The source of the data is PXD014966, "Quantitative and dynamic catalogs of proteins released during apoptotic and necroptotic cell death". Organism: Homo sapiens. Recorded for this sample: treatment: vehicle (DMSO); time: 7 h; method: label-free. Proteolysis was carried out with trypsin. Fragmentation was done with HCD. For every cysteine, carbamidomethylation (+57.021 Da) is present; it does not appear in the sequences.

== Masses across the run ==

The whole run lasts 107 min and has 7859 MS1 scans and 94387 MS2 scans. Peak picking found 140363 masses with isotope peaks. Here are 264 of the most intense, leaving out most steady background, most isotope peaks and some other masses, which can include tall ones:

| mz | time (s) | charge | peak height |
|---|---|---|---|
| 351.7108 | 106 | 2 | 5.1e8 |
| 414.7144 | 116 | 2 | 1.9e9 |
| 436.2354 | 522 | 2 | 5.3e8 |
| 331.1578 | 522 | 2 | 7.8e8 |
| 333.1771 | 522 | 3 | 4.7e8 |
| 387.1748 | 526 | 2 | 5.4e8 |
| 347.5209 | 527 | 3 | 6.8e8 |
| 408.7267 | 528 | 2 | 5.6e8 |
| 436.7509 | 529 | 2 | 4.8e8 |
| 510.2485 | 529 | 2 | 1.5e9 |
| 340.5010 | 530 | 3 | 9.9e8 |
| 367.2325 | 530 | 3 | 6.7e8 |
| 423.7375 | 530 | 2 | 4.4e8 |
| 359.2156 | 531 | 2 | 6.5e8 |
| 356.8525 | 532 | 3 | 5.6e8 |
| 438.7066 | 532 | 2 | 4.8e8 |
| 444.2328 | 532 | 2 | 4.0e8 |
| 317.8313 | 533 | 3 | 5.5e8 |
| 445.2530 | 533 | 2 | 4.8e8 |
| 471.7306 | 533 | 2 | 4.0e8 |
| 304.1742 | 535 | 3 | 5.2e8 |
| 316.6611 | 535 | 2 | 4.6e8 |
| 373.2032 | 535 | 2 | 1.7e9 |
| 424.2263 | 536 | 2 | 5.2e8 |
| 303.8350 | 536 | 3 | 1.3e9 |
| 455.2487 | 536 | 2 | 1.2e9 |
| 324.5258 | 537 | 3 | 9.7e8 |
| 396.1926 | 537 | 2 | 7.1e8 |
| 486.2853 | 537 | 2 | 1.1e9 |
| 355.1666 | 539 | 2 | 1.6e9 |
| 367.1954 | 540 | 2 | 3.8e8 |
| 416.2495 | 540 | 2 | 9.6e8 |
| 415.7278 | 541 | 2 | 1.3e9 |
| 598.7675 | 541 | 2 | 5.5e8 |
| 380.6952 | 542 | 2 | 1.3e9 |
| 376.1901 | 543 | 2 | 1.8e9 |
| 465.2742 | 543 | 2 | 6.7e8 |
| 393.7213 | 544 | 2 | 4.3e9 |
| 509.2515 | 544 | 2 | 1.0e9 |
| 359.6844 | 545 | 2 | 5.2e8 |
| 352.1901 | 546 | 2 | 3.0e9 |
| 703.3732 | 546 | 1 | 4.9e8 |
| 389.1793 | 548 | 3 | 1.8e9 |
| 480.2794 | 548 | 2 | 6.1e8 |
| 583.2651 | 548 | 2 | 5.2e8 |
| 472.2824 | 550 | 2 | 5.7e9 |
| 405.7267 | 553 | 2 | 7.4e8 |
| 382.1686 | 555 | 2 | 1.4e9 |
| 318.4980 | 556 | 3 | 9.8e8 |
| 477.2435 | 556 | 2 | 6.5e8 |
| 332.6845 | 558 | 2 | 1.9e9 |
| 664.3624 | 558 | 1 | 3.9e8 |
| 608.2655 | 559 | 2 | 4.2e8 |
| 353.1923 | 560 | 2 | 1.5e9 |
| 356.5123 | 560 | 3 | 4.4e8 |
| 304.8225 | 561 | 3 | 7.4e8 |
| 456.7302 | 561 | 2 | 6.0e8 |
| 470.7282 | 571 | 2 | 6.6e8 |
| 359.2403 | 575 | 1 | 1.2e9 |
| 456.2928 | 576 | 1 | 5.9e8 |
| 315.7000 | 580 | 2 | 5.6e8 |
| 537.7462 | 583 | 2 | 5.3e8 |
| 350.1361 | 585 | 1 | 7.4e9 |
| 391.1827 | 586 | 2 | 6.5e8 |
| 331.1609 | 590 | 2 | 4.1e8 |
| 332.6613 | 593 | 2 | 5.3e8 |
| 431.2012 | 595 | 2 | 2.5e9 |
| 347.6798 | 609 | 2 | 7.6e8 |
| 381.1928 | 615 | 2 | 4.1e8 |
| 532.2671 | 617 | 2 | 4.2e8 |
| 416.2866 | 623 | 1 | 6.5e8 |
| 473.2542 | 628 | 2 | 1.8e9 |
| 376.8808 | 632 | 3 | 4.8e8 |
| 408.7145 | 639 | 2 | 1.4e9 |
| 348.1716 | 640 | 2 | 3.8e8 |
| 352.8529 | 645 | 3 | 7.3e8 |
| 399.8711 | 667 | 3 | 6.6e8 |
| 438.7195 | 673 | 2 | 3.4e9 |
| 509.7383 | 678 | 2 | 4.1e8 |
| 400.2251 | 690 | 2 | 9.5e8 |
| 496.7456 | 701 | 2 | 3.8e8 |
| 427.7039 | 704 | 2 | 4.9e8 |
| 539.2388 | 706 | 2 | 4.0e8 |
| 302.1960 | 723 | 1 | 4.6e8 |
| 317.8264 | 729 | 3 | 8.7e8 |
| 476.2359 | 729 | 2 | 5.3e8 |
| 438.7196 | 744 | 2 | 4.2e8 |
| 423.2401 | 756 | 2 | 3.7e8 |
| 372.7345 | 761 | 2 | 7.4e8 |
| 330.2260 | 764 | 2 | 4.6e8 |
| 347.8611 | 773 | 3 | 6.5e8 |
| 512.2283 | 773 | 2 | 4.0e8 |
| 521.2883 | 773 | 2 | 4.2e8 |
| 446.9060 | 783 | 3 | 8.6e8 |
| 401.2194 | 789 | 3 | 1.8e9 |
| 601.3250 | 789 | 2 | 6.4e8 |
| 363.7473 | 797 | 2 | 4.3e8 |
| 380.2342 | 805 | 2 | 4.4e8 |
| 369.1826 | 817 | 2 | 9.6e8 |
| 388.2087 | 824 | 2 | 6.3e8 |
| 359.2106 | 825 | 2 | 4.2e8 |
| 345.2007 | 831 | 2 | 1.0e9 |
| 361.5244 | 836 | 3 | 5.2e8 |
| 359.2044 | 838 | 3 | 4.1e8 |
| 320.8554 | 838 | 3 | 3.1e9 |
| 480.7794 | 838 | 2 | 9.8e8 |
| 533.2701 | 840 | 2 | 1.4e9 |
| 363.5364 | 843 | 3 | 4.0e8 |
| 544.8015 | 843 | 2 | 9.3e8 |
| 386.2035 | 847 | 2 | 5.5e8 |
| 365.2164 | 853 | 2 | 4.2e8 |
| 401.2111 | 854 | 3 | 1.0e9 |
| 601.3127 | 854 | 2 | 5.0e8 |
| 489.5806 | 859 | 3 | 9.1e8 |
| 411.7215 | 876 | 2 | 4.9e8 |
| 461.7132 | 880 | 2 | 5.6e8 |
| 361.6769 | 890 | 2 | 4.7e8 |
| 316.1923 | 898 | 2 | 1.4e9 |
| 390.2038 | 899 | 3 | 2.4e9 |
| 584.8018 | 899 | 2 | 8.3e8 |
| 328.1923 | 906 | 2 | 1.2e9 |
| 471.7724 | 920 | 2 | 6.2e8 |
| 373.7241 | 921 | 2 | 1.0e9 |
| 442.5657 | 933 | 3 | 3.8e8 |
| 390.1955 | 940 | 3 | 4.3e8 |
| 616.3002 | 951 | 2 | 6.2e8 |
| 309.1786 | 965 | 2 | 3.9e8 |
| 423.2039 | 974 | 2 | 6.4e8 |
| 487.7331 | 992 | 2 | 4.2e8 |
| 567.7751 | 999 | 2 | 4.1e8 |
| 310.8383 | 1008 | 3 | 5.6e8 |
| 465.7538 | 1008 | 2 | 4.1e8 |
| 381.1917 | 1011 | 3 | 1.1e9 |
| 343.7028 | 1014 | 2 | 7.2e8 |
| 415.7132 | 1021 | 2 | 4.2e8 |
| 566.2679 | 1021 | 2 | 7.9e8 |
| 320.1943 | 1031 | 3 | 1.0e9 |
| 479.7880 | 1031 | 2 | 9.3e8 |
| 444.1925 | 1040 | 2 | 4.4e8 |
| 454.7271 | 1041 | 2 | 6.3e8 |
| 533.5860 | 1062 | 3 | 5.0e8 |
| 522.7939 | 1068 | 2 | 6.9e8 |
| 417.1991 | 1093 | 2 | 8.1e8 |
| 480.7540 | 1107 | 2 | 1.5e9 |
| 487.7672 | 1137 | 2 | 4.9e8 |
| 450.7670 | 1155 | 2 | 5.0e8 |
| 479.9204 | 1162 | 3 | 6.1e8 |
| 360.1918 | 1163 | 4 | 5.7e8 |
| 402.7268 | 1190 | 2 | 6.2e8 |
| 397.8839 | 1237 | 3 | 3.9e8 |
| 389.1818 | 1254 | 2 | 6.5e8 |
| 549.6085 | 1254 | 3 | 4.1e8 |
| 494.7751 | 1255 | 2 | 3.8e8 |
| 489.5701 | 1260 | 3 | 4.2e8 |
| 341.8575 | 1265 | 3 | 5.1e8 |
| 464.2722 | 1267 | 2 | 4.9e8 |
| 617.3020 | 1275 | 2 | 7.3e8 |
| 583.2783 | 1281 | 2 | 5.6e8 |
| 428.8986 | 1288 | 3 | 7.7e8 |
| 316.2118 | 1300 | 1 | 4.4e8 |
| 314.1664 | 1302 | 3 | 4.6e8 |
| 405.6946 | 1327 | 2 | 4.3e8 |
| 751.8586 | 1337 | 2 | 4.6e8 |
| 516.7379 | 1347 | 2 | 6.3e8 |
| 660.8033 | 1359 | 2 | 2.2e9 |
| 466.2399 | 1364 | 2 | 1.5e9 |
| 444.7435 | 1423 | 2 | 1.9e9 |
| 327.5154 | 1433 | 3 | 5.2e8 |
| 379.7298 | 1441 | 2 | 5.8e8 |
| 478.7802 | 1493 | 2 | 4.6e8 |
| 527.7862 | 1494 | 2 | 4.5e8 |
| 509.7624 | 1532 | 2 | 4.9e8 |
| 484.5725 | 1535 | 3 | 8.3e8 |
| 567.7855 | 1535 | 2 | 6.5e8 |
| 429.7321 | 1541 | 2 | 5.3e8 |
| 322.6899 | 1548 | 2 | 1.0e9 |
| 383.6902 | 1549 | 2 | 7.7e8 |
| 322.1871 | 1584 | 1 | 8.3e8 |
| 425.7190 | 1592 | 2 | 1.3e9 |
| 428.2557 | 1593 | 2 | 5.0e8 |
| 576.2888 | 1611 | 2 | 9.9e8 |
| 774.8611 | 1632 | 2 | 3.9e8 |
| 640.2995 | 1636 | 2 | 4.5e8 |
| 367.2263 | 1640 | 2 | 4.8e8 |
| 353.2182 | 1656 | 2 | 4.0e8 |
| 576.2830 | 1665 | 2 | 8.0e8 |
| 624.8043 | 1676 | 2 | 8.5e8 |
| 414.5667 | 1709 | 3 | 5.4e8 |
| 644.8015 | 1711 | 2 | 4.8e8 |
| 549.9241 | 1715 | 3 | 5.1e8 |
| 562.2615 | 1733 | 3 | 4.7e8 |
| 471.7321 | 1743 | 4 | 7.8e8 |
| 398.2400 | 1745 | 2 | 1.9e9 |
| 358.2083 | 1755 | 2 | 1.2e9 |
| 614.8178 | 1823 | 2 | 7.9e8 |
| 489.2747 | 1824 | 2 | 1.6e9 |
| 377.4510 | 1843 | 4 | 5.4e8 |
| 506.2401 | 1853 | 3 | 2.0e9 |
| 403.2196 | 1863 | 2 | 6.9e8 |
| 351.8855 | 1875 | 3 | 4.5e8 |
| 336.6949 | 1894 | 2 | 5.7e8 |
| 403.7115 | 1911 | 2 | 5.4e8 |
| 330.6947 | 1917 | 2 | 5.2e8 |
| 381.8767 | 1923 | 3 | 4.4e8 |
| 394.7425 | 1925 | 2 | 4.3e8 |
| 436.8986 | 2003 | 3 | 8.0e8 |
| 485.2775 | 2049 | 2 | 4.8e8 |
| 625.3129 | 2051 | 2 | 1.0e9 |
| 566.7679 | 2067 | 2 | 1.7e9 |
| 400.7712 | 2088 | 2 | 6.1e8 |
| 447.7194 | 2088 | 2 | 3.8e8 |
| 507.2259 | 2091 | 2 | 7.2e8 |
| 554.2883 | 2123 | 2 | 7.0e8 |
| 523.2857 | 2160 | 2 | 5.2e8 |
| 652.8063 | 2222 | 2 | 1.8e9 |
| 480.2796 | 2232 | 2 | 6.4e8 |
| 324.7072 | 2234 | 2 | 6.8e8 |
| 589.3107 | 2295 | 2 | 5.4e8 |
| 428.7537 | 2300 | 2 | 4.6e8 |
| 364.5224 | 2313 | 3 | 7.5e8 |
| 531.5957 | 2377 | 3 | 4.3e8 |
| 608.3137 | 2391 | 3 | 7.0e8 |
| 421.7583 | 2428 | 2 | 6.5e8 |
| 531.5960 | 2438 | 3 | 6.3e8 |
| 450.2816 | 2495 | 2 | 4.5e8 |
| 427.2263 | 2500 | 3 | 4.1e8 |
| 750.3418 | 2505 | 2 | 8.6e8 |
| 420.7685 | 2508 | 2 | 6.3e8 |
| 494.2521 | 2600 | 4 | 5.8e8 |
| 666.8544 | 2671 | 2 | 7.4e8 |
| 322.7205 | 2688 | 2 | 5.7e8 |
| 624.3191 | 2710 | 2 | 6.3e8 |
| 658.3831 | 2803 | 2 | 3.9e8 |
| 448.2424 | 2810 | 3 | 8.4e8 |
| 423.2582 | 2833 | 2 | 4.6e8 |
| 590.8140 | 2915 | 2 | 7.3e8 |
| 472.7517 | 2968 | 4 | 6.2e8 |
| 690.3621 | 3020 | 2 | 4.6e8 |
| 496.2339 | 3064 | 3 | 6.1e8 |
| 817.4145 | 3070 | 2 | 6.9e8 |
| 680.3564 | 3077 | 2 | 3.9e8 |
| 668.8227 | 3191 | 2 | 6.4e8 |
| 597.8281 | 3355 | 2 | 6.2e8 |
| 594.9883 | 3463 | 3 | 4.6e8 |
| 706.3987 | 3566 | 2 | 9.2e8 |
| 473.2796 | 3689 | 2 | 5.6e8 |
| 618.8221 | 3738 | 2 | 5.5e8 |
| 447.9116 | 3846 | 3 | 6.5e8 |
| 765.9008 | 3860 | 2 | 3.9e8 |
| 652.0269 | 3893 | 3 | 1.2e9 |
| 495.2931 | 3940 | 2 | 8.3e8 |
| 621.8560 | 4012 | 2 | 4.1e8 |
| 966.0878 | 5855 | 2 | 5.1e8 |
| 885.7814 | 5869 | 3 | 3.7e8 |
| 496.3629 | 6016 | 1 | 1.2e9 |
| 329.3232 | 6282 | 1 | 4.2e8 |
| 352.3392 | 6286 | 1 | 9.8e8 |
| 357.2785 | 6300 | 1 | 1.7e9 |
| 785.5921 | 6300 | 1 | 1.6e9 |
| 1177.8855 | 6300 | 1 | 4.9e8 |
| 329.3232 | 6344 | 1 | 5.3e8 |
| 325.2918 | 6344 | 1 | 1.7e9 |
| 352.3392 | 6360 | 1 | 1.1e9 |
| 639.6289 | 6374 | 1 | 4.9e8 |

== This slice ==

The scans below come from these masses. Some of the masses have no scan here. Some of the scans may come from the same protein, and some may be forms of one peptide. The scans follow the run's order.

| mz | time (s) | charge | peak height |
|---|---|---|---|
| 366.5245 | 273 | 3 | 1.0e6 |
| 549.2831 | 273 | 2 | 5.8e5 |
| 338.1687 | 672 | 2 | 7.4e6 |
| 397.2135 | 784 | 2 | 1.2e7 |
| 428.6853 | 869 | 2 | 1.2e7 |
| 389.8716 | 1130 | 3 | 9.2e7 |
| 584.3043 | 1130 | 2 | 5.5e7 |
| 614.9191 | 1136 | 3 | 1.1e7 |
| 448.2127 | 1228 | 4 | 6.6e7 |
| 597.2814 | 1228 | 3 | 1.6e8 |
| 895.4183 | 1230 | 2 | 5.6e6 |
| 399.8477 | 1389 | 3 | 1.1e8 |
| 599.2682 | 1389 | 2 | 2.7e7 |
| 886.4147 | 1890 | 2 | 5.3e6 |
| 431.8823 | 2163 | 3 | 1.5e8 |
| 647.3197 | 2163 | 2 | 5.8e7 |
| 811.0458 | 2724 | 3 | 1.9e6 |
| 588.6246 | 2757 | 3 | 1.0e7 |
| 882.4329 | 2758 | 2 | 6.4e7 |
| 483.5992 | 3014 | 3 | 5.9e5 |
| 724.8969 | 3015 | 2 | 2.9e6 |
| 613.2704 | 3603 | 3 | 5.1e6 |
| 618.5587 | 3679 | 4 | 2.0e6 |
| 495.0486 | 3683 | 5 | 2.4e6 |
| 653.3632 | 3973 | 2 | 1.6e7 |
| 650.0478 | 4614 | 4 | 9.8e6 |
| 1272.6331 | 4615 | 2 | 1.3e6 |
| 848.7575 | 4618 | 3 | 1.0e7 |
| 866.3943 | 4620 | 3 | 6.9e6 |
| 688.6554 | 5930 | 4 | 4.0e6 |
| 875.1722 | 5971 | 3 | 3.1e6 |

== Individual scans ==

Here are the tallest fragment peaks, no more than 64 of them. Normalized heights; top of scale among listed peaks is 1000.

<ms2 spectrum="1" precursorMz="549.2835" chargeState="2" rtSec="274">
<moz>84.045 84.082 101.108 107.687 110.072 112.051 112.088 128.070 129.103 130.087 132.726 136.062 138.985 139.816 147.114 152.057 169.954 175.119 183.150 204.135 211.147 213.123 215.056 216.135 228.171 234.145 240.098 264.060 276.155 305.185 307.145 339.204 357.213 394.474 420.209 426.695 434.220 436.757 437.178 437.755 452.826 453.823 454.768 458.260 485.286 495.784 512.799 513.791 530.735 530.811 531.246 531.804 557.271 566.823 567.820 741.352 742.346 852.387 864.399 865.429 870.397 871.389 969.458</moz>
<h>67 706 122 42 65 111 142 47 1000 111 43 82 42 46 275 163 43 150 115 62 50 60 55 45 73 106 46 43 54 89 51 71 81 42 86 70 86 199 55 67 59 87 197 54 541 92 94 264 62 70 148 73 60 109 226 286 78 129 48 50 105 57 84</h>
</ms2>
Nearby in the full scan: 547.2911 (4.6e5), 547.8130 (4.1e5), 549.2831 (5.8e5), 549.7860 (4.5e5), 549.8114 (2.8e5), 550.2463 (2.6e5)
Peptide candidates:
1. KVEPSHDASK [almost certain]
Source protein: Filamin-A (FLNA, P21333)
Annotated peaks: {"147.114": "y1", "234.145": "y2", "305.185": "y3", "420.209": "y4", "557.271": "y5", "741.352": "y7", "870.397": "y8", "969.458": "y9", "228.171": "b2", "357.213": "b3", "129.103": "y1-H2O", "130.087": "y1-NH3", "216.135": "y2-H2O", "852.387": "y8-H2O", "426.695": "y8-H2O(2+)", "211.147": "b2-NH3", "339.204": "b3-H2O", "101.108": "a1", "437.178": "internal-PSHD", "84.045": "imm(E-H2O)", "84.082": "imm(K-NH3)", "110.072": "imm(H)"}

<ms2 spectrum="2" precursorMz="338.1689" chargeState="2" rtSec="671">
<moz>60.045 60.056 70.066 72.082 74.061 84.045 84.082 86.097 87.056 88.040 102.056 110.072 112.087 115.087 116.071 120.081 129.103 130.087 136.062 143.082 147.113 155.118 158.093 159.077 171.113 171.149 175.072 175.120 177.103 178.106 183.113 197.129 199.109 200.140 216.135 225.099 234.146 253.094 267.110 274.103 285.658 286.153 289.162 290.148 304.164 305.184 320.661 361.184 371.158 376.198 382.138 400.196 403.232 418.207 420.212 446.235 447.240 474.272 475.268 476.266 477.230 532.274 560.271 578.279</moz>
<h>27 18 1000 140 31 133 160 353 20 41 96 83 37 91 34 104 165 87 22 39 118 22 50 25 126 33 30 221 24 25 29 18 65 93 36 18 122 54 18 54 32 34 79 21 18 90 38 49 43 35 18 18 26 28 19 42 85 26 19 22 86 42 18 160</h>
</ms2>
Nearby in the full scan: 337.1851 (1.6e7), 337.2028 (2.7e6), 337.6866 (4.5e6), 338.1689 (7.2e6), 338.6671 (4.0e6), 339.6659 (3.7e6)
Peptide candidates:
1. PTGDASK [almost certain]
Source protein: Filamin-A (FLNA, P21333) (or a close relative)
Annotated peaks: {"147.113": "y1", "234.146": "y2", "305.184": "y3", "420.212": "y4", "477.230": "y5", "578.279": "y6", "199.109": "b2", "371.158": "b4", "129.103": "y1-H2O", "130.087": "y1-NH3", "216.135": "y2-H2O", "560.271": "y6-H2O", "171.113": "a2", "159.077": "internal-TG", "274.103": "internal-TGD", "60.045": "imm(S)", "70.066": "imm(P)", "74.061": "imm(T)", "84.082": "imm(K-NH3)", "88.040": "imm(D)"}

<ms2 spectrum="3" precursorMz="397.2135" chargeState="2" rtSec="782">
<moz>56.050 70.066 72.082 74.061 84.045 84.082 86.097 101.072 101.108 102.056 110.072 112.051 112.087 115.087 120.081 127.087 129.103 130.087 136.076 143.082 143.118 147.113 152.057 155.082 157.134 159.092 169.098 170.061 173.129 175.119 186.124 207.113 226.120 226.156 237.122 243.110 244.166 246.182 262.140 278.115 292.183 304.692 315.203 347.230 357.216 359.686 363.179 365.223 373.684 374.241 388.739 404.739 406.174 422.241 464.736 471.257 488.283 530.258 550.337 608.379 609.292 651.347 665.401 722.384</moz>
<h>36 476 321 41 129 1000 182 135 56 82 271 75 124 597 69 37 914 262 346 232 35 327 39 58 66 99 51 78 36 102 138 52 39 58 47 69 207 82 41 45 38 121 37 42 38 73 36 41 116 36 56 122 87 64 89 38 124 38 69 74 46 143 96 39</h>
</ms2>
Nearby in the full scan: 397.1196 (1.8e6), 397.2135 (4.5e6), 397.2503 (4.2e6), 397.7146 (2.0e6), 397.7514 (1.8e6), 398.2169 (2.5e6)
Peptide candidates:
1. AAYNQVK [almost certain]
Source protein: Cytochrome b-c1 complex subunit 2, mitochondrial (UQCRC2, P22695)
Annotated peaks: {"147.113": "y1", "246.182": "y2", "374.241": "y3", "488.283": "y4", "651.347": "y5", "722.384": "y6", "143.082": "b2", "129.103": "y1-H2O", "130.087": "y1-NH3", "357.216": "y3-NH3", "471.257": "y4-NH3", "115.087": "a2", "406.174": "internal-YNQ", "72.082": "imm(V)", "84.045": "imm(Q-NH3)", "84.082": "imm(K-NH3)", "101.072": "imm(Q)", "101.108": "imm(K)", "136.076": "imm(Y)"}

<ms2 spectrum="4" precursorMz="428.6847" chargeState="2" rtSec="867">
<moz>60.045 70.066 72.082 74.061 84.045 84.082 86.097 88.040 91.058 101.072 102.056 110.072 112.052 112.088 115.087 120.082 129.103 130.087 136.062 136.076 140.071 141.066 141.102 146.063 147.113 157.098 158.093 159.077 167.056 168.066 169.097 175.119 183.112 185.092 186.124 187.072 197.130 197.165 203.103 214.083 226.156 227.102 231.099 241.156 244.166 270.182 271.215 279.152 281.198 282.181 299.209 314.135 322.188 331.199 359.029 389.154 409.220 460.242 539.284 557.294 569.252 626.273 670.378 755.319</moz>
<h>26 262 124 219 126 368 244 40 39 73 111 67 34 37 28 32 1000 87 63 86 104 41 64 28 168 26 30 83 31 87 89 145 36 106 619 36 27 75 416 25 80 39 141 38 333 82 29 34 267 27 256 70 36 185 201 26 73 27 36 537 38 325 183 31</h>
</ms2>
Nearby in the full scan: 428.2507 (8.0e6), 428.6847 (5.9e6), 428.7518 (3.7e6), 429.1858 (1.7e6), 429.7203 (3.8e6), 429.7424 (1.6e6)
Peptide candidates:
1. TEGCSFR [highly likely]
Source protein: Small ribosomal subunit protein eS27 (RPS27, P42677) (or a close relative)
Annotated peaks: {"175.119": "y1", "322.188": "y2", "409.220": "y3", "569.252": "y4", "626.273": "y5", "755.319": "y6", "231.099": "b2", "158.093": "y1-NH3", "74.061": "a1", "203.103": "a2", "60.045": "imm(S)", "84.045": "imm(E-H2O)", "102.056": "imm(E)", "112.088": "imm(R-NH3)", "120.082": "imm(F)"}

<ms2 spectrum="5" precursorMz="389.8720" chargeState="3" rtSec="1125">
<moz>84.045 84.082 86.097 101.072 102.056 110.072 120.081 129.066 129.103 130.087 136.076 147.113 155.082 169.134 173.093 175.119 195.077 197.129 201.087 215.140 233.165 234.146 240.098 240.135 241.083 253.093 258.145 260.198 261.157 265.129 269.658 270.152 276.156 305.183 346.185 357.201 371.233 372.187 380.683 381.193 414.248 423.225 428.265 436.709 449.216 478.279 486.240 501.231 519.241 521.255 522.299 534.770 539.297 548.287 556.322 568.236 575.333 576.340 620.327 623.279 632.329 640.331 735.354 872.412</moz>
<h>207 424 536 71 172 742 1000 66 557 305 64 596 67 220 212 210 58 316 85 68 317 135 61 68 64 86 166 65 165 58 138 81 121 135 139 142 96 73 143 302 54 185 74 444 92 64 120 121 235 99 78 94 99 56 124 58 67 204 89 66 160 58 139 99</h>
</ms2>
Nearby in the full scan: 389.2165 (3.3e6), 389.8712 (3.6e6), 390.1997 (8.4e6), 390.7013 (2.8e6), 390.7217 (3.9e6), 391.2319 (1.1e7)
Peptide candidates:
1. VPVHDVTDASK [almost certain]
Source protein: Filamin-A (FLNA, P21333)
Annotated peaks: {"147.113": "y1", "234.146": "y2", "305.183": "y3", "521.255": "y5", "620.327": "y6", "735.354": "y7", "872.412": "y8", "436.709": "y8(2+)", "486.240": "y9(2+)", "534.770": "y10(2+)", "197.129": "b2", "548.287": "b5", "129.103": "y1-H2O", "130.087": "y1-NH3", "169.134": "a2", "449.216": "internal-PVHD", "84.082": "imm(K-NH3)", "110.072": "imm(H)"}

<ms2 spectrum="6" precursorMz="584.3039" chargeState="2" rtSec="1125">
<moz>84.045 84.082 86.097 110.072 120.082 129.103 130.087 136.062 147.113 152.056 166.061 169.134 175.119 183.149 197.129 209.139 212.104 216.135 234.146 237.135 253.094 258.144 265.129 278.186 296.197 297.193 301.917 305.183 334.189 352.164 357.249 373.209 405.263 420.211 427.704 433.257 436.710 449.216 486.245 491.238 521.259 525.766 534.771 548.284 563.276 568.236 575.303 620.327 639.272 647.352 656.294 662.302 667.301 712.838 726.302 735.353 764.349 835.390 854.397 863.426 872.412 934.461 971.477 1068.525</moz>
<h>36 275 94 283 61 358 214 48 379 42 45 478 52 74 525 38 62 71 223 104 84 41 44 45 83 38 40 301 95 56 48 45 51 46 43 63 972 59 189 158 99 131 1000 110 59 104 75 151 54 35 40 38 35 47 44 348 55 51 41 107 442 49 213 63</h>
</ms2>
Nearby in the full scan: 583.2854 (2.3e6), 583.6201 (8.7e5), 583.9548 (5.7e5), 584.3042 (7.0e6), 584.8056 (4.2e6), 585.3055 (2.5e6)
Same neutral mass as scan 5, in a different charge state and at about the same time. The peaks in common include that scan's y3, y5, y6, y7, y8, y8(2+), y9(2+) and y10(2+).
Peptide candidates:
1. VPVHDVTDASK [almost certain]
Source protein: Filamin-A (FLNA, P21333)
Annotated peaks: {"147.113": "y1", "234.146": "y2", "305.183": "y3", "420.211": "y4", "521.259": "y5", "620.327": "y6", "735.353": "y7", "872.412": "y8", "436.710": "y8(2+)", "971.477": "y9", "486.245": "y9(2+)", "1068.525": "y10", "534.771": "y10(2+)", "197.129": "b2", "296.197": "b3", "433.257": "b4", "548.284": "b5", "647.352": "b6", "863.426": "b8", "934.461": "b9", "129.103": "y1-H2O", "130.087": "y1-NH3", "216.135": "y2-H2O", "854.397": "y8-H2O", "427.704": "y8-H2O(2+)", "525.766": "y10-H2O(2+)", "278.186": "b3-H2O", "169.134": "a2", "405.263": "a4", "575.303": "precursor-H2O(2+)", "209.139": "internal-VH-CO", "237.135": "internal-VH", "253.094": "internal-HD", "334.189": "internal-PVH", "352.164": "internal-VHD", "449.216": "internal-PVHD", "84.082": "imm(K-NH3)", "110.072": "imm(H)"}

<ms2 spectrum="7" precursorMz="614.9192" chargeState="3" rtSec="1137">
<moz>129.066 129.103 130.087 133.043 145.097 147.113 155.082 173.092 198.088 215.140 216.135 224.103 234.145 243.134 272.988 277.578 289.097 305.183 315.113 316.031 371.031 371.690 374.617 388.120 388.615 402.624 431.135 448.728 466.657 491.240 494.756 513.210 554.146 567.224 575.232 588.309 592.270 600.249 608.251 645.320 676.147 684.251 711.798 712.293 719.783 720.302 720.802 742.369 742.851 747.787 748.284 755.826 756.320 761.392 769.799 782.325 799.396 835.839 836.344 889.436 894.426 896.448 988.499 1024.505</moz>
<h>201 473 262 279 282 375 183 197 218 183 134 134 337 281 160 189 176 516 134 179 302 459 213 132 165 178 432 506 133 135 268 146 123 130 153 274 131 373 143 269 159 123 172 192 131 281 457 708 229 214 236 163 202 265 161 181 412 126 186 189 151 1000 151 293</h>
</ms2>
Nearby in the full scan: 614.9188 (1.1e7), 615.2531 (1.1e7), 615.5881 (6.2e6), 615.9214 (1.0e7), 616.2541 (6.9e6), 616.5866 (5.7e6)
Peptide candidates: no confident match

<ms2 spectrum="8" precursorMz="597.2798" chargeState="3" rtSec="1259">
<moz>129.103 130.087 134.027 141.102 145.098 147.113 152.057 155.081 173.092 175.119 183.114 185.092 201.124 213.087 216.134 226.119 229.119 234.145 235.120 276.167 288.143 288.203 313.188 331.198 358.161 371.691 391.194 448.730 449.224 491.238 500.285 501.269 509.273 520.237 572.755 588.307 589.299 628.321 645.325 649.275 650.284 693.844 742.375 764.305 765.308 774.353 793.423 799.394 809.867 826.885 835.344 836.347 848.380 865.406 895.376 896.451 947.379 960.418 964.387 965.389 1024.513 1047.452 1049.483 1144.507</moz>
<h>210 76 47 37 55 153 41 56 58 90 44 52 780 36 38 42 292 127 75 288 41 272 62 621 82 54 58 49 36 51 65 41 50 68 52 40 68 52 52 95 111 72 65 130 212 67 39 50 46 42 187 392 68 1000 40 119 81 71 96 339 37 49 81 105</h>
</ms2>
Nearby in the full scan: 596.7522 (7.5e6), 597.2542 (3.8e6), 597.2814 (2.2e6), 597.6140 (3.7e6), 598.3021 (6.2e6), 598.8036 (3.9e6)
Peptide candidates:
1. ATCAPQHGAPGPGPADASK [almost certain]
Source protein: Filamin-A (FLNA, P21333)
Annotated peaks: {"147.113": "y1", "234.145": "y2", "588.307": "y6", "645.325": "y7", "742.375": "y8", "371.691": "y8(2+)", "799.394": "y9", "896.451": "y10", "448.730": "y10(2+)", "1024.513": "y12", "693.844": "y15(2+)", "173.092": "b2", "129.103": "y1-H2O", "130.087": "y1-NH3", "216.134": "y2-H2O", "391.194": "y9-H2O(2+)", "155.081": "b2-H2O", "145.098": "a2"}
Probable second peptide in the scan: DLEADEEDTR/2 at m/z 596.75, with y1 175.119, b2 229.119, y2 276.167, b3 358.161, y4 520.237, y6 764.305, y7 835.344, y8 964.387

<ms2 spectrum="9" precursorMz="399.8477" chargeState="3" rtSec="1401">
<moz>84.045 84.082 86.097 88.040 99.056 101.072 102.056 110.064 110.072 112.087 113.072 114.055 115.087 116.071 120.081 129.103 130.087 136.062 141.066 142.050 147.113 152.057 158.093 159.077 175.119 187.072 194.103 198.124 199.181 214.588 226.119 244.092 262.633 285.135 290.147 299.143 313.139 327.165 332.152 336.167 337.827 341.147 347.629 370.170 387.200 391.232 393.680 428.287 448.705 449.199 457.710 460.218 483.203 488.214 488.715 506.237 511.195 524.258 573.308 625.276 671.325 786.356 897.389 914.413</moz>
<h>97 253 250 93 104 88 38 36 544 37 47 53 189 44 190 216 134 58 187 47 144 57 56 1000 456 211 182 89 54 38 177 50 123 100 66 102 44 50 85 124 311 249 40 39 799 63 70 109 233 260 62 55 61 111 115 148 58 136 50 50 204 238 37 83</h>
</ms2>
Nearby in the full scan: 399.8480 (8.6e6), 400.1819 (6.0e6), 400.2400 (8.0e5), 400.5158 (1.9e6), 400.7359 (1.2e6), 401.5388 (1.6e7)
Peptide candidates:
1. DAPQDFHPDR [almost certain]
Source protein: Filamin-A (FLNA, P21333)
Annotated peaks: {"175.119": "y1", "290.147": "y2", "387.200": "y3", "194.103": "y3(2+)", "524.258": "y4", "262.633": "y4(2+)", "671.325": "y5", "336.167": "y5(2+)", "786.356": "y6", "393.680": "y6(2+)", "914.413": "y7", "457.710": "y7(2+)", "506.237": "y8(2+)", "337.827": "y8(3+)", "187.072": "b2", "158.093": "y1-NH3", "370.170": "y3-NH3", "327.165": "y5-H2O(2+)", "897.389": "y7-NH3", "448.705": "y7-H2O(2+)", "449.199": "y7-NH3(2+)", "88.040": "a1", "159.077": "a2", "198.124": "internal-PQ-CO", "226.119": "internal-PQ", "244.092": "internal-QD", "285.135": "internal-FH", "341.147": "internal-PQD", "488.214": "internal-PQDF", "625.276": "internal-PQDFH", "84.045": "imm(Q-NH3)", "101.072": "imm(Q)", "110.072": "imm(H)", "112.087": "imm(R-NH3)", "120.081": "imm(F)"}

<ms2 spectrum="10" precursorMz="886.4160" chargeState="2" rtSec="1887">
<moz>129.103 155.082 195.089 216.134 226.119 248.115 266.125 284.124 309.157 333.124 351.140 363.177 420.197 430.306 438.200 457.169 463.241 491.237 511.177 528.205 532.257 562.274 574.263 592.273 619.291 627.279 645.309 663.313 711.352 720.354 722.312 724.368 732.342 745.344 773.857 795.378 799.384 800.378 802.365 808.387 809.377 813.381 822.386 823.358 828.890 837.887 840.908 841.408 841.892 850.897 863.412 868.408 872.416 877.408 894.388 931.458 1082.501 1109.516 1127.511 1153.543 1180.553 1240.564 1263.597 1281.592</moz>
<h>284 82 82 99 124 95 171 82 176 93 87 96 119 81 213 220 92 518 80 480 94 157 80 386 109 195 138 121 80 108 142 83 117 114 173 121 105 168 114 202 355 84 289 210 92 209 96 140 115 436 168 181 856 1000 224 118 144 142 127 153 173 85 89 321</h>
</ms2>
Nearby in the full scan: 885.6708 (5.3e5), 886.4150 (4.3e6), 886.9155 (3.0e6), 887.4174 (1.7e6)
Peptide candidates: unidentified

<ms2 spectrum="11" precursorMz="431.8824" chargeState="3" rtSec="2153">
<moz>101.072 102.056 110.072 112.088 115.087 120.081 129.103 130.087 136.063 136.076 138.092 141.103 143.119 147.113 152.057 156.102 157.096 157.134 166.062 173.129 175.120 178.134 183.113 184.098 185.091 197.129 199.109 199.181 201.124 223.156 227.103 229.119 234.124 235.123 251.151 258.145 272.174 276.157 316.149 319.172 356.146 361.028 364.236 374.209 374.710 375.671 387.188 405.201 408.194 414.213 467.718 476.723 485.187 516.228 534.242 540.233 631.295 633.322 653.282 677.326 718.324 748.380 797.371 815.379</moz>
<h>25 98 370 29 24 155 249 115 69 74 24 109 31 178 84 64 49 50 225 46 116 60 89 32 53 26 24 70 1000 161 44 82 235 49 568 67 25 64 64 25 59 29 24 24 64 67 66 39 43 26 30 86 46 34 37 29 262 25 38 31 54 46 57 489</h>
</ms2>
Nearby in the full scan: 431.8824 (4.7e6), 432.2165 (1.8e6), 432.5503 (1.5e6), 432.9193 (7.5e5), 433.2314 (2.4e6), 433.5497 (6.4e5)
Peptide candidates:
1. DLLHPSPEEEK [almost certain]
Source protein: Small ribosomal subunit protein eS27 (RPS27, P42677)
Annotated peaks: {"147.113": "y1", "276.157": "y2", "405.201": "y3", "534.242": "y4", "631.295": "y5", "316.149": "y5(2+)", "718.324": "y6", "815.379": "y7", "408.194": "y7(2+)", "476.723": "y8(2+)", "229.119": "b2", "129.103": "y1-H2O", "130.087": "y1-NH3", "258.145": "y2-H2O", "387.188": "y3-H2O", "516.228": "y4-H2O", "797.371": "y7-H2O", "467.718": "y8-H2O(2+)", "201.124": "a2", "157.096": "internal-PS-CO", "185.091": "internal-PS", "199.109": "internal-PE-CO", "223.156": "internal-LH-CO", "227.103": "internal-PE", "251.151": "internal-LH", "356.146": "internal-PEE", "364.236": "internal-LLH", "485.187": "internal-PEEE", "540.233": "internal-PSPEE", "102.056": "imm(E)", "110.072": "imm(H)"}

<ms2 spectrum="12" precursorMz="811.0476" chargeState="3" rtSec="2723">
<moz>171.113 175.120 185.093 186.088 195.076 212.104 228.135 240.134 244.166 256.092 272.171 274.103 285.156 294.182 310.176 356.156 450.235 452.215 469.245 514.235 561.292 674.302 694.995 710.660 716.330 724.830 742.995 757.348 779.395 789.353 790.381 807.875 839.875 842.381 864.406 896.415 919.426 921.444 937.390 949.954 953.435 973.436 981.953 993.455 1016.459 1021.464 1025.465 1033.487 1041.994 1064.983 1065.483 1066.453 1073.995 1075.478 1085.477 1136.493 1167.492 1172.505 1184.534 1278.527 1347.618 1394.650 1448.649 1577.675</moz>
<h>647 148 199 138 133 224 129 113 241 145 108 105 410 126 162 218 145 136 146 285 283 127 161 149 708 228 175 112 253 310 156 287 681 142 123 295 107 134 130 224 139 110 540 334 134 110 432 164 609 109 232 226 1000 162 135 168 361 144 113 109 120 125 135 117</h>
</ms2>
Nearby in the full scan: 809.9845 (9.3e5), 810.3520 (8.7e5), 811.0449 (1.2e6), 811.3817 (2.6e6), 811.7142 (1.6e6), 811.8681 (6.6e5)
Peptide candidates:
1. VANPSGNLTETYVQDRGDGM(ox)YK [almost certain]
Source protein: Filamin-A (FLNA, P21333)
Annotated peaks: {"310.176": "y2", "514.235": "y4", "842.381": "y7", "1085.477": "y9", "1184.534": "y10", "1347.618": "y11", "674.302": "y11(2+)", "1448.649": "y12", "724.830": "y12(2+)", "1577.675": "y13", "789.353": "y13(2+)", "839.875": "y14(2+)", "896.415": "y15(2+)", "953.435": "y16(2+)", "981.953": "y17(2+)", "1025.465": "y18(2+)", "1073.995": "y19(2+)", "716.330": "y19(3+)", "171.113": "b2", "285.156": "b3", "469.245": "b5", "450.235": "y4-CH4SO", "1167.492": "y10-NH3", "757.348": "y13-CH4SO(2+)", "807.875": "y14-CH4SO(2+)", "921.444": "y16-CH4SO(2+)", "949.954": "y17-CH4SO(2+)", "973.436": "y17-NH3(2+)", "1016.459": "y18-H2O(2+)", "1041.994": "y19-CH4SO(2+)", "1064.983": "y19-H2O(2+)", "1065.483": "y19-NH3(2+)", "452.215": "b5-NH3", "185.093": "internal-PS", "186.088": "internal-AN", "212.104": "internal-NP", "228.135": "internal-NL", "356.156": "internal-NPSG"}

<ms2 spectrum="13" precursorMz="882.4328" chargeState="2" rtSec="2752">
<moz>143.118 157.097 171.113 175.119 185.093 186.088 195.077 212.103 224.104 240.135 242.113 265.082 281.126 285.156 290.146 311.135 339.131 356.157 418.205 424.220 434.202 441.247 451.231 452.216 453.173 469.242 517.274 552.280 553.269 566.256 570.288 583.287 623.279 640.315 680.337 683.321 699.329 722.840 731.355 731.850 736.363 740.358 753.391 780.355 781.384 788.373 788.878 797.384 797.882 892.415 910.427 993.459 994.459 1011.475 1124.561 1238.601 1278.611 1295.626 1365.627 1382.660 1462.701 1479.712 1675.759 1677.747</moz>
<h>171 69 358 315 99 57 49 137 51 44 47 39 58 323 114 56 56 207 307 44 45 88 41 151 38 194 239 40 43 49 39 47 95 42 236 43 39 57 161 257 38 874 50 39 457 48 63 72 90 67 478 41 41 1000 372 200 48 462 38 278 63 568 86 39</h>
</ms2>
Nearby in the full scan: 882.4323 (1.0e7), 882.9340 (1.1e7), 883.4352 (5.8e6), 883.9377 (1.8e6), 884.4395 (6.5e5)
Against scan 12, this peptide measures about 667.27 Da lighter. The peaks in common include that scan's b2, b3 and b5. Moved by the same mass, divided by the ion's charge: that scan's y9 to 418.205 (y3 here), y10 to 517.274 (y4 here), y11 to 680.337 (y5 here), y12 to 781.384 (y6 here), y19(2+) to 740.358 (y13(2+) here).
Peptide candidates:
1. VANPSGNLTETYVQDR [almost certain]
Source protein: Filamin-A (FLNA, P21333)
Annotated peaks: {"175.119": "y1", "290.146": "y2", "418.205": "y3", "517.274": "y4", "680.337": "y5", "781.384": "y6", "910.427": "y7", "1011.475": "y8", "1124.561": "y9", "1238.601": "y10", "1295.626": "y11", "1382.660": "y12", "1479.712": "y13", "740.358": "y13(2+)", "797.384": "y14(2+)", "171.113": "b2", "285.156": "b3", "469.242": "b5", "753.391": "b8", "892.415": "y7-H2O", "993.459": "y8-H2O", "994.459": "y8-NH3", "1365.627": "y12-NH3", "683.321": "y12-NH3(2+)", "731.355": "y13-H2O(2+)", "731.850": "y13-NH3(2+)", "788.373": "y14-H2O(2+)", "451.231": "b5-H2O", "452.216": "b5-NH3", "623.279": "b7-NH3", "736.363": "b8-NH3", "143.118": "a2", "441.247": "a5", "157.097": "internal-PS-CO", "185.093": "internal-PS", "186.088": "internal-AN", "212.103": "internal-NP", "224.104": "internal-PSG-H2O", "242.113": "internal-PSG", "356.157": "internal-NPSG", "570.288": "internal-PSGNLT", "788.878": "y14-H2O(2+) 13C", "797.882": "y14(2+) 13C"}

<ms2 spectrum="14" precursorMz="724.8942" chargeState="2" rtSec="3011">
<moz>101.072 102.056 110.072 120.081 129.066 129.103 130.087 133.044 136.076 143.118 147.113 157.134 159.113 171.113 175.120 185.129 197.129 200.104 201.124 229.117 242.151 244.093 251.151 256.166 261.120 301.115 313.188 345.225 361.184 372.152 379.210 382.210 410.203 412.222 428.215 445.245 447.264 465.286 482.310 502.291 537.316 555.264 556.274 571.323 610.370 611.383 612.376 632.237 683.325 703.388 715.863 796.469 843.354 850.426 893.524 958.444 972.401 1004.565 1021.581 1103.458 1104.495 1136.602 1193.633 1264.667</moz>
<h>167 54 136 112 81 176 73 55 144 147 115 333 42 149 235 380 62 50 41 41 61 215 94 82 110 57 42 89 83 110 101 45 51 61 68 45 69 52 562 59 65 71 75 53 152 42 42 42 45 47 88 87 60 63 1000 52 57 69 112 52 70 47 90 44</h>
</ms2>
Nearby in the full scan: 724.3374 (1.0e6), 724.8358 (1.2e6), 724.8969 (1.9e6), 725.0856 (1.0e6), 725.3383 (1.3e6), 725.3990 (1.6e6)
Peptide candidates:
1. ALAGDQPSVQPPLR [almost certain]
Source protein: Filamin-A (FLNA, P21333)
Annotated peaks: {"175.120": "y1", "482.310": "y4", "610.370": "y5", "796.469": "y7", "893.524": "y8", "447.264": "y8(2+)", "1021.581": "y9", "1136.602": "y10", "1193.633": "y11", "1264.667": "y12", "185.129": "b2", "256.166": "b3", "313.188": "b4", "428.215": "b5", "556.274": "b6", "465.286": "y4-NH3", "502.291": "y9-H2O(2+)", "410.203": "b5-H2O", "157.134": "a2", "129.066": "internal-AG", "242.151": "internal-LAG", "244.093": "internal-DQ", "301.115": "internal-GDQ", "372.152": "internal-AGDQ", "412.222": "internal-QPSV", "101.072": "imm(Q)"}

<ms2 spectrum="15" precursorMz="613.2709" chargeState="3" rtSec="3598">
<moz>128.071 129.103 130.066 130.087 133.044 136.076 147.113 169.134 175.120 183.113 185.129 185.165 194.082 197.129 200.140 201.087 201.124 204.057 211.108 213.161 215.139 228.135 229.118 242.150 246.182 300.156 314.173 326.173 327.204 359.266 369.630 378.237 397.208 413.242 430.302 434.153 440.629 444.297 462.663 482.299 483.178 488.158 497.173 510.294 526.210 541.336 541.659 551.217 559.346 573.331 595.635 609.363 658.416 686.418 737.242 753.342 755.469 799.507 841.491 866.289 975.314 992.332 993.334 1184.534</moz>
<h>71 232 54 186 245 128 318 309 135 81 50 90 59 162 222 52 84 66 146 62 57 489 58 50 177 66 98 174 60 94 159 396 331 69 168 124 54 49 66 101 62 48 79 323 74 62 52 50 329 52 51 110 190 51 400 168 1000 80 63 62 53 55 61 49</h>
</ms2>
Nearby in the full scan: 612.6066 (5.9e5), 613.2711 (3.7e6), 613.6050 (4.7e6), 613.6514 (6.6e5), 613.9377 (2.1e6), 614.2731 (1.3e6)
Peptide candidates:
1. VQVQDNEGCPVEALVK with an iron(III) ion in place of three protons (+52.911 Da) (unlocalised) [highly likely]
Source protein: Filamin-A (FLNA, P21333)
Annotated peaks: {"147.113": "y1", "246.182": "y2", "359.266": "y3", "430.302": "y4", "559.346": "y5", "658.416": "y6", "755.469": "y7", "378.237": "y7(2+)", "228.135": "b2", "327.204": "b3", "737.242": "b6", "866.289": "b7", "129.103": "y1-H2O", "130.087": "y1-NH3", "541.336": "y5-H2O", "211.108": "b2-NH3", "200.140": "a2", "169.134": "internal-PV-CO", "185.129": "internal-AL", "185.165": "internal-LV-CO", "197.129": "internal-PV", "201.087": "internal-EA", "201.124": "internal-VE-CO", "213.161": "internal-LV", "229.118": "internal-VE", "300.156": "internal-VEA", "314.173": "internal-EAL", "326.173": "internal-PVE", "397.208": "internal-PVEA", "413.242": "internal-VEAL", "510.294": "internal-PVEAL", "609.363": "internal-PVEALV", "133.044": "imm(C(cam))"}

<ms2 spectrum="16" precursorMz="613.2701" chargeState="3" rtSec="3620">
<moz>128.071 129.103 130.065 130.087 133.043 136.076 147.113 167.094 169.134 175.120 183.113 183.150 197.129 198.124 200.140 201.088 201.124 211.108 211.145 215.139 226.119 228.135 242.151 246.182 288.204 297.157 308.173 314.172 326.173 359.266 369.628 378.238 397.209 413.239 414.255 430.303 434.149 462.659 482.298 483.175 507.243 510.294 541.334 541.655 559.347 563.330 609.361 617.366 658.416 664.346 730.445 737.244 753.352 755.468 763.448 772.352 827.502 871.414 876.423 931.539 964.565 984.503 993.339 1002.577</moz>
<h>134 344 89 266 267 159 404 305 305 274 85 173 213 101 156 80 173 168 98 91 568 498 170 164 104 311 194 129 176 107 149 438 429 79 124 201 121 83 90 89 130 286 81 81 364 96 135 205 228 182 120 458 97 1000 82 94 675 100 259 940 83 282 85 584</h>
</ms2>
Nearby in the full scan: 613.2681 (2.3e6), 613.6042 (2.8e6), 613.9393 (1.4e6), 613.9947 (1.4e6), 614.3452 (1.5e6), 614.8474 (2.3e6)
The same precursor as scan 15 and at about the same time. Recurring here: that scan's y1, y2, y3, y4, y5, y6, y7 and y7(2+).
Peptide candidates:
1. VQVQDNEGCPVEALVK with an iron(III) ion in place of three protons (+52.911 Da) (unlocalised) [highly likely]
Source protein: Filamin-A (FLNA, P21333)
Annotated peaks: {"147.113": "y1", "246.182": "y2", "359.266": "y3", "430.303": "y4", "559.347": "y5", "658.416": "y6", "755.468": "y7", "378.238": "y7(2+)", "228.135": "b2", "737.244": "b6", "129.103": "y1-H2O", "130.087": "y1-NH3", "541.334": "y5-H2O", "211.108": "b2-NH3", "200.140": "a2", "314.172": "internal-EAL", "326.173": "internal-PVE", "397.209": "internal-PVEA", "413.239": "internal-VEAL", "510.294": "internal-PVEAL", "609.361": "internal-PVEALV", "133.043": "imm(C(cam))"}

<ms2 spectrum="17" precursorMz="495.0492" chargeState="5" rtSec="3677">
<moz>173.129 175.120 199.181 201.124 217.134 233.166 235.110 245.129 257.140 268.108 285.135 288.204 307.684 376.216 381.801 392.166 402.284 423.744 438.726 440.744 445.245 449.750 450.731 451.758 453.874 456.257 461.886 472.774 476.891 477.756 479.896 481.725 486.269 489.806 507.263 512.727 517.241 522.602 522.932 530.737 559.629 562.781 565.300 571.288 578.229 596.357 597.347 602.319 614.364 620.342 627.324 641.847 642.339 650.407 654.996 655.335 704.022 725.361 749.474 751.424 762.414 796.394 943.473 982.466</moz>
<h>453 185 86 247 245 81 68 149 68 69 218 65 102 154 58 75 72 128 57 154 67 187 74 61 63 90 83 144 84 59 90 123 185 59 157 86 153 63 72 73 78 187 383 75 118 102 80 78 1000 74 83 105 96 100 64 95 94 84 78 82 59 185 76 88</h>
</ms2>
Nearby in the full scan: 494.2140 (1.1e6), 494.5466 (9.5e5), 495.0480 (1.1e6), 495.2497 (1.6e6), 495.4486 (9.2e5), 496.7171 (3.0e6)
Peptide candidates:
1. LSPFM(ox)ADIRDAPQDFHPDRVK [almost certain]
Source protein: Filamin-A (FLNA, P21333)
Annotated peaks: {"402.284": "y3", "614.364": "y5", "307.684": "y5(2+)", "751.424": "y6", "376.216": "y6(2+)", "449.750": "y7(2+)", "507.263": "y8(2+)", "571.288": "y9(2+)", "655.335": "y11(2+)", "565.300": "y14(3+)", "627.324": "y16(3+)", "725.361": "y18(3+)", "201.124": "b2", "445.245": "b4", "596.357": "y5-H2O", "440.744": "y7-H2O(2+)", "562.781": "y9-NH3(2+)", "173.129": "a2", "217.134": "internal-PF-CO", "245.129": "internal-PF", "257.140": "internal-FH-CO", "285.135": "internal-FH", "392.166": "internal-PFM(ox)", "456.257": "internal-ADIR", "578.229": "internal-PFM(ox)AD"}

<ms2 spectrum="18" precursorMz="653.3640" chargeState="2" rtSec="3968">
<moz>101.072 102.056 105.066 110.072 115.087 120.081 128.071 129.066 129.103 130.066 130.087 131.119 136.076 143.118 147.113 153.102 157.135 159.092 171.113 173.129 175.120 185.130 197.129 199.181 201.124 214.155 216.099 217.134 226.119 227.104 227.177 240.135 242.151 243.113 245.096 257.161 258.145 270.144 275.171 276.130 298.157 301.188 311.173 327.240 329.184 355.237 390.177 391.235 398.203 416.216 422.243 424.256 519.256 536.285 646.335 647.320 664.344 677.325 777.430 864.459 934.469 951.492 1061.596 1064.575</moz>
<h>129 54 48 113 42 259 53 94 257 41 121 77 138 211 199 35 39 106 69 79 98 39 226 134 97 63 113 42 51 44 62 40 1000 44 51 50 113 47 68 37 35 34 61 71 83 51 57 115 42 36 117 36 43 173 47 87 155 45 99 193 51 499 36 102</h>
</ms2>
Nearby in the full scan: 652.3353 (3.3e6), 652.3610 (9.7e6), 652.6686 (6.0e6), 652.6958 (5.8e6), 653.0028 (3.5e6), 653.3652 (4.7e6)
Peptide candidates:
1. GALLSSIQNFQK [almost certain]
Source protein: PX domain-containing protein kinase-like protein (PXK, Q7Z7A4)
Annotated peaks: {"147.113": "y1", "275.171": "y2", "422.243": "y3", "536.285": "y4", "664.344": "y5", "777.430": "y6", "864.459": "y7", "951.492": "y8", "1064.575": "y9", "129.066": "b2", "242.151": "b3", "355.237": "b4", "129.103": "y1-H2O", "130.087": "y1-NH3", "257.161": "y2-H2O", "258.145": "y2-NH3", "519.256": "y4-NH3", "647.320": "y5-NH3", "934.469": "y8-NH3", "424.256": "b5-H2O", "101.072": "a2", "214.155": "a3", "327.240": "a4", "157.135": "internal-AL-CO", "173.129": "internal-LS-CO", "185.130": "internal-AL", "199.181": "internal-LL-CO", "201.124": "internal-LS", "227.177": "internal-LL", "311.173": "internal-SIQ-H2O", "329.184": "internal-SIQ", "390.177": "internal-QNF", "416.216": "internal-SSIQ", "120.081": "imm(F)"}

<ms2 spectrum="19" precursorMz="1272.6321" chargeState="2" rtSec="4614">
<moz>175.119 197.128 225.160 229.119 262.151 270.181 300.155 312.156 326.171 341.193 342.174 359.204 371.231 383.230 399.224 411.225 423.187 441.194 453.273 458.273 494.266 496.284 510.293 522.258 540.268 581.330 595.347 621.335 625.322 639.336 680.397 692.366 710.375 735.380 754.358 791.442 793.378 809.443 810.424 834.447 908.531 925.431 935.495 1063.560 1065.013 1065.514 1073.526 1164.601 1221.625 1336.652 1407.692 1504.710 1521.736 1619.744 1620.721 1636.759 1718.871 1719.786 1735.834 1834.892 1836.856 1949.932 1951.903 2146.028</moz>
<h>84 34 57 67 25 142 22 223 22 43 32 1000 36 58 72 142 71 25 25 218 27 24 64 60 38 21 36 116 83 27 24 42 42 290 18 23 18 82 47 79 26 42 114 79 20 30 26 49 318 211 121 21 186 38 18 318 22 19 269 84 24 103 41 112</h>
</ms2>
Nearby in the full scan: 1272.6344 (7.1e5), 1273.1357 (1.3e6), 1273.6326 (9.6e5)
Peptide candidates:
1. GLVEPVDVVDNADGTQTVNYVPSR [almost certain]
Source protein: Filamin-A (FLNA, P21333)
Annotated peaks: {"175.119": "y1", "262.151": "y2", "359.204": "y3", "458.273": "y4", "621.335": "y5", "735.380": "y6", "834.447": "y7", "935.495": "y8", "1063.560": "y9", "1164.601": "y10", "1221.625": "y11", "1336.652": "y12", "1407.692": "y13", "1521.736": "y14", "1636.759": "y15", "1735.834": "y16", "1834.892": "y17", "1949.932": "y18", "2146.028": "y20", "1073.526": "y20(2+)", "270.181": "b3", "399.224": "b4", "496.284": "b5", "595.347": "b6", "710.375": "b7", "809.443": "b8", "341.193": "y3-H2O", "342.174": "y3-NH3", "1504.710": "y14-NH3", "1619.744": "y15-NH3", "1065.013": "y20-NH3(2+)", "692.366": "b7-H2O", "371.231": "a4", "197.128": "internal-PV", "229.119": "internal-VE", "312.156": "internal-PVD", "326.171": "internal-VEP", "411.225": "internal-PVDV", "510.293": "internal-PVDVV", "625.322": "internal-PVDVVD", "1065.514": "y20-NH3(2+) 13C"}

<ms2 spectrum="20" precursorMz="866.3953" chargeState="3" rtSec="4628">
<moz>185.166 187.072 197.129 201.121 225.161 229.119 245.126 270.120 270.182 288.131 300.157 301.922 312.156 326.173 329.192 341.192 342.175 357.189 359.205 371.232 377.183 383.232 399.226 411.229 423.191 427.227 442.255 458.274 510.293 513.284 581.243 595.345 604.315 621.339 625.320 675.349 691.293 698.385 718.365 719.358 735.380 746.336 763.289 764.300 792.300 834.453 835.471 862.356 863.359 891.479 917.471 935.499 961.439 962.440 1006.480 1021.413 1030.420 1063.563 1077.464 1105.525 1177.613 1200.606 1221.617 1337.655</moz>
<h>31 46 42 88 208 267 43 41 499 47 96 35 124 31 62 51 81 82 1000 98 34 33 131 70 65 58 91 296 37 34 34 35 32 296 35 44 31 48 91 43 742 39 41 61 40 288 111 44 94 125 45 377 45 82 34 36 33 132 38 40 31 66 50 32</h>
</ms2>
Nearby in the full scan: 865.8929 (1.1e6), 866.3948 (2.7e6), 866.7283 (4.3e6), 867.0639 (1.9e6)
Compared with scan 19, the neutral mass is about 52.91 Da heavier. The peaks in common include scan 19's y3, y4, y5, y6, y7, y8, y9 and y11. Shifted by that mass: scan 19's b7 to 763.289, b8 to 862.356.
Peptide candidates:
1. GLVEPVDVVDNADGTQTVNYVPSR + an iron(III) ion in place of three protons (+52.911 Da) (site open) [highly likely]
Source protein: Filamin-A (FLNA, P21333)
Annotated peaks: {"359.205": "y3", "458.274": "y4", "621.339": "y5", "735.380": "y6", "834.453": "y7", "935.499": "y8", "1063.563": "y9", "1221.617": "y11", "270.182": "b3", "399.226": "b4", "595.345": "b6", "763.289": "b7", "862.356": "b8", "245.126": "y2-NH3", "341.192": "y3-H2O", "342.175": "y3-NH3", "604.315": "y5-NH3", "718.365": "y6-NH3", "371.232": "a4", "187.072": "internal-AD", "197.129": "internal-PV", "229.119": "internal-VE", "326.173": "internal-VEP", "377.183": "internal-VNY"}

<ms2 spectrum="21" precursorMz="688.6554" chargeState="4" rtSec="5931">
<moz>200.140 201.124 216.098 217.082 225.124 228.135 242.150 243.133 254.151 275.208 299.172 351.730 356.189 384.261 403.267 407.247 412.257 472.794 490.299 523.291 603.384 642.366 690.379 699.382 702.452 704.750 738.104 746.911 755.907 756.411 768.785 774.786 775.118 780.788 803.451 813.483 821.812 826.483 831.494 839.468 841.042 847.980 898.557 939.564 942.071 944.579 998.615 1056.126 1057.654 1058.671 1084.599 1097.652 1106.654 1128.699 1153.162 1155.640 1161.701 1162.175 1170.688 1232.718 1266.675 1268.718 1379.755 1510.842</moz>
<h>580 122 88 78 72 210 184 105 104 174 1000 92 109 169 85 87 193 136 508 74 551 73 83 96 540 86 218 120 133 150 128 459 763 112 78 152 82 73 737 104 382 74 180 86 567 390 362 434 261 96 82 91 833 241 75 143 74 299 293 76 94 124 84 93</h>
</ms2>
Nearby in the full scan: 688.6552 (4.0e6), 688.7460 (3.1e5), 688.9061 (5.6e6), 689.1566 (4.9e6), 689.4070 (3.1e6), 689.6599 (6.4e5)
Peptide candidates:
1. IANLQTDLSDGLRLIALLEVLSQKK [almost certain]
Source protein: Filamin-A (FLNA, P21333)
Annotated peaks: {"275.208": "y2", "403.267": "y3", "490.299": "y4", "603.384": "y5", "702.452": "y6", "351.730": "y6(2+)", "831.494": "y7", "944.579": "y8", "472.794": "y8(2+)", "1057.654": "y9", "1128.699": "y10", "841.042": "y15(2+)", "898.557": "y16(2+)", "942.071": "y17(2+)", "998.615": "y18(2+)", "1056.126": "y19(2+)", "1106.654": "y20(2+)", "738.104": "y20(3+)", "1170.688": "y21(2+)", "780.788": "y21(3+)", "299.172": "b3", "412.257": "b4", "847.980": "b16(2+)", "813.483": "y7-H2O", "407.247": "y7-H2O(2+)", "1097.652": "y20-H2O(2+)", "1162.175": "y21-NH3(2+)", "523.291": "b5-NH3", "746.911": "b14-H2O(2+)", "803.451": "b15-H2O(2+)", "839.468": "b16-NH3(2+)", "384.261": "a4", "200.140": "internal-NL-CO", "201.124": "internal-LS", "216.098": "internal-SQ", "217.082": "internal-TD", "225.124": "internal-LE-H2O", "228.135": "internal-NL", "242.150": "internal-LQ", "243.133": "internal-LE"}

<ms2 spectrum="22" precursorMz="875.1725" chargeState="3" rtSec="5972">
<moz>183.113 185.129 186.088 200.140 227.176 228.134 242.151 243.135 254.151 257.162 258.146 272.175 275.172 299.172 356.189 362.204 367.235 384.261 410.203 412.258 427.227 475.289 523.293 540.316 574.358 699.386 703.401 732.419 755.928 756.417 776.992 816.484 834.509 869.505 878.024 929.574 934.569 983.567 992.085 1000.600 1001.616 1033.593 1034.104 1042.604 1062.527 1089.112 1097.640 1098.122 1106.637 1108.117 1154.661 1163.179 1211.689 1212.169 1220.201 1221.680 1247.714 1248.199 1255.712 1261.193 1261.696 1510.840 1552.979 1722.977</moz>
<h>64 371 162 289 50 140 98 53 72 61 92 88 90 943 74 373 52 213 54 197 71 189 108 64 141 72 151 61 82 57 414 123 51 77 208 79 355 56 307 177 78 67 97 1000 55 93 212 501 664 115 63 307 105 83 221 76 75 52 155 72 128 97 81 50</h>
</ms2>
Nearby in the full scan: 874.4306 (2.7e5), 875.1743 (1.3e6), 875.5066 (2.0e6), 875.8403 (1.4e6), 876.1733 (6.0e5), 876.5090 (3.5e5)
Against scan 21, this peptide measures about 128.10 Da lighter. Recurring here: scan 21's b3 and b4. Moved by the same mass: that scan's y3 to 275.172 (y2 here), y4 to 362.204 (y3 here), y5 to 475.289 (y4 here), y6 to 574.358 (y5 here), y7 to 703.401 (y6 here).
Peptide candidates:
1. IANLQTDLSDGLRLIALLEVLSQK [almost certain]
Source protein: Filamin-A (FLNA, P21333)
Annotated peaks: {"275.172": "y2", "362.204": "y3", "475.289": "y4", "574.358": "y5", "703.401": "y6", "816.484": "y7", "929.574": "y8", "1000.600": "y9", "1552.979": "y14", "776.992": "y14(2+)", "834.509": "y15(2+)", "878.024": "y16(2+)", "934.569": "y17(2+)", "992.085": "y18(2+)", "1042.604": "y19(2+)", "1106.637": "y20(2+)", "1163.179": "y21(2+)", "1220.201": "y22(2+)", "1255.712": "y23(2+)", "185.129": "b2", "299.172": "b3", "412.258": "b4", "540.316": "b5", "1510.840": "b14", "257.162": "y2-H2O", "258.146": "y2-NH3", "1033.593": "y19-H2O(2+)", "1097.640": "y20-H2O(2+)", "1098.122": "y20-NH3(2+)", "1154.661": "y21-NH3(2+)", "1211.689": "y22-NH3(2+)", "523.293": "b5-NH3", "384.261": "a4", "869.505": "precursor-NH3(3+)", "186.088": "internal-AN", "200.140": "internal-NL-CO", "227.176": "internal-LI", "228.134": "internal-NL", "242.151": "internal-LQ", "243.135": "internal-LE"}

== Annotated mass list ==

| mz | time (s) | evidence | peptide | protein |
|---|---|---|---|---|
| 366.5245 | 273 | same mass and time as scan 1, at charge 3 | KVEPSHDASK | FLNA |
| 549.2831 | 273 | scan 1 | KVEPSHDASK | FLNA |
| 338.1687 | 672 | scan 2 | PTGDASK | FLNA (or a close relative) |
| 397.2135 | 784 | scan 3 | AAYNQVK | UQCRC2 |
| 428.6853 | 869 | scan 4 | TEGCSFR | RPS27 (or a close relative) |
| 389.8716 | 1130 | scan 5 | VPVHDVTDASK | FLNA |
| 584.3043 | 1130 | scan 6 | VPVHDVTDASK | FLNA |
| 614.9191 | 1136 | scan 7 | unassigned | - |
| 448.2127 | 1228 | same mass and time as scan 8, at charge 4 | ATCAPQHGAPGPGPADASK | FLNA |
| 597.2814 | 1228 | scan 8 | ATCAPQHGAPGPGPADASK | FLNA |
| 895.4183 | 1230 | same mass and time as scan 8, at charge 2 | ATCAPQHGAPGPGPADASK | FLNA |
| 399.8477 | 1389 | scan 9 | DAPQDFHPDR | FLNA |
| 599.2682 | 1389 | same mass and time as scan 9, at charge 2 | DAPQDFHPDR | FLNA |
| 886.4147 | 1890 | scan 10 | unassigned | - |
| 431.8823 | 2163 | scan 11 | DLLHPSPEEEK | RPS27 |
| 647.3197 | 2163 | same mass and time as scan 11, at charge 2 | DLLHPSPEEEK | RPS27 |
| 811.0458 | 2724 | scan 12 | VANPSGNLTETYVQDRGDGM(ox)YK | FLNA |
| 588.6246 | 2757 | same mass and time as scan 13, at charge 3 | VANPSGNLTETYVQDR | FLNA |
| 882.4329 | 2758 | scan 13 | VANPSGNLTETYVQDR | FLNA |
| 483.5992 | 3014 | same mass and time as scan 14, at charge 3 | ALAGDQPSVQPPLR | FLNA |
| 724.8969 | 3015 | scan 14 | ALAGDQPSVQPPLR | FLNA |
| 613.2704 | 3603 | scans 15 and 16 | VQVQDNEGCPVEALVK with an iron(III) ion in place of three protons (+52.911 Da); the site is not settled | FLNA |
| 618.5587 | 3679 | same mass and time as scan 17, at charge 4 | LSPFM(ox)ADIRDAPQDFHPDRVK | FLNA |
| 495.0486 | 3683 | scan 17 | LSPFM(ox)ADIRDAPQDFHPDRVK | FLNA |
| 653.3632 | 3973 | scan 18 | GALLSSIQNFQK | PXK |
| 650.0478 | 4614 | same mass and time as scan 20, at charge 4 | GLVEPVDVVDNADGTQTVNYVPSR plus an iron(III) ion in place of three protons (+52.911 Da), site not determined | FLNA |
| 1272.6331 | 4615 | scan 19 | GLVEPVDVVDNADGTQTVNYVPSR | FLNA |
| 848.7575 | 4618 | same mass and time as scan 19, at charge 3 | GLVEPVDVVDNADGTQTVNYVPSR | FLNA |
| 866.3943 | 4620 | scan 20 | GLVEPVDVVDNADGTQTVNYVPSR and an iron(III) ion in place of three protons (+52.911 Da), position not fixed by the fragments | FLNA |
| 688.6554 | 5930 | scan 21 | IANLQTDLSDGLRLIALLEVLSQKK | FLNA |
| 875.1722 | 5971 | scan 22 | IANLQTDLSDGLRLIALLEVLSQK | FLNA |

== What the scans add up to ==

- Scans 1, 2, 5, 6, 8, 9, 12, 13, 14, 15, 16, 17, 19, 20, 21 and 22: 13 peptides of Filamin-A (FLNA, P21333). These scans cover residues 64-88, 656-676, 709-724, 865-874, 1297-1318, 1440-1450, 1492-1515, 1638-1644, 1740-1753 and 2541-2559 of its 2647 residues. 1 of the peptides could also come from a close relative.
- Scans 4 and 11: 2 peptides of Small ribosomal subunit protein eS27 (RPS27, P42677). These scans cover residues 6-16 and 74-80 of its 84 residues. 1 of the peptides could also come from a close relative.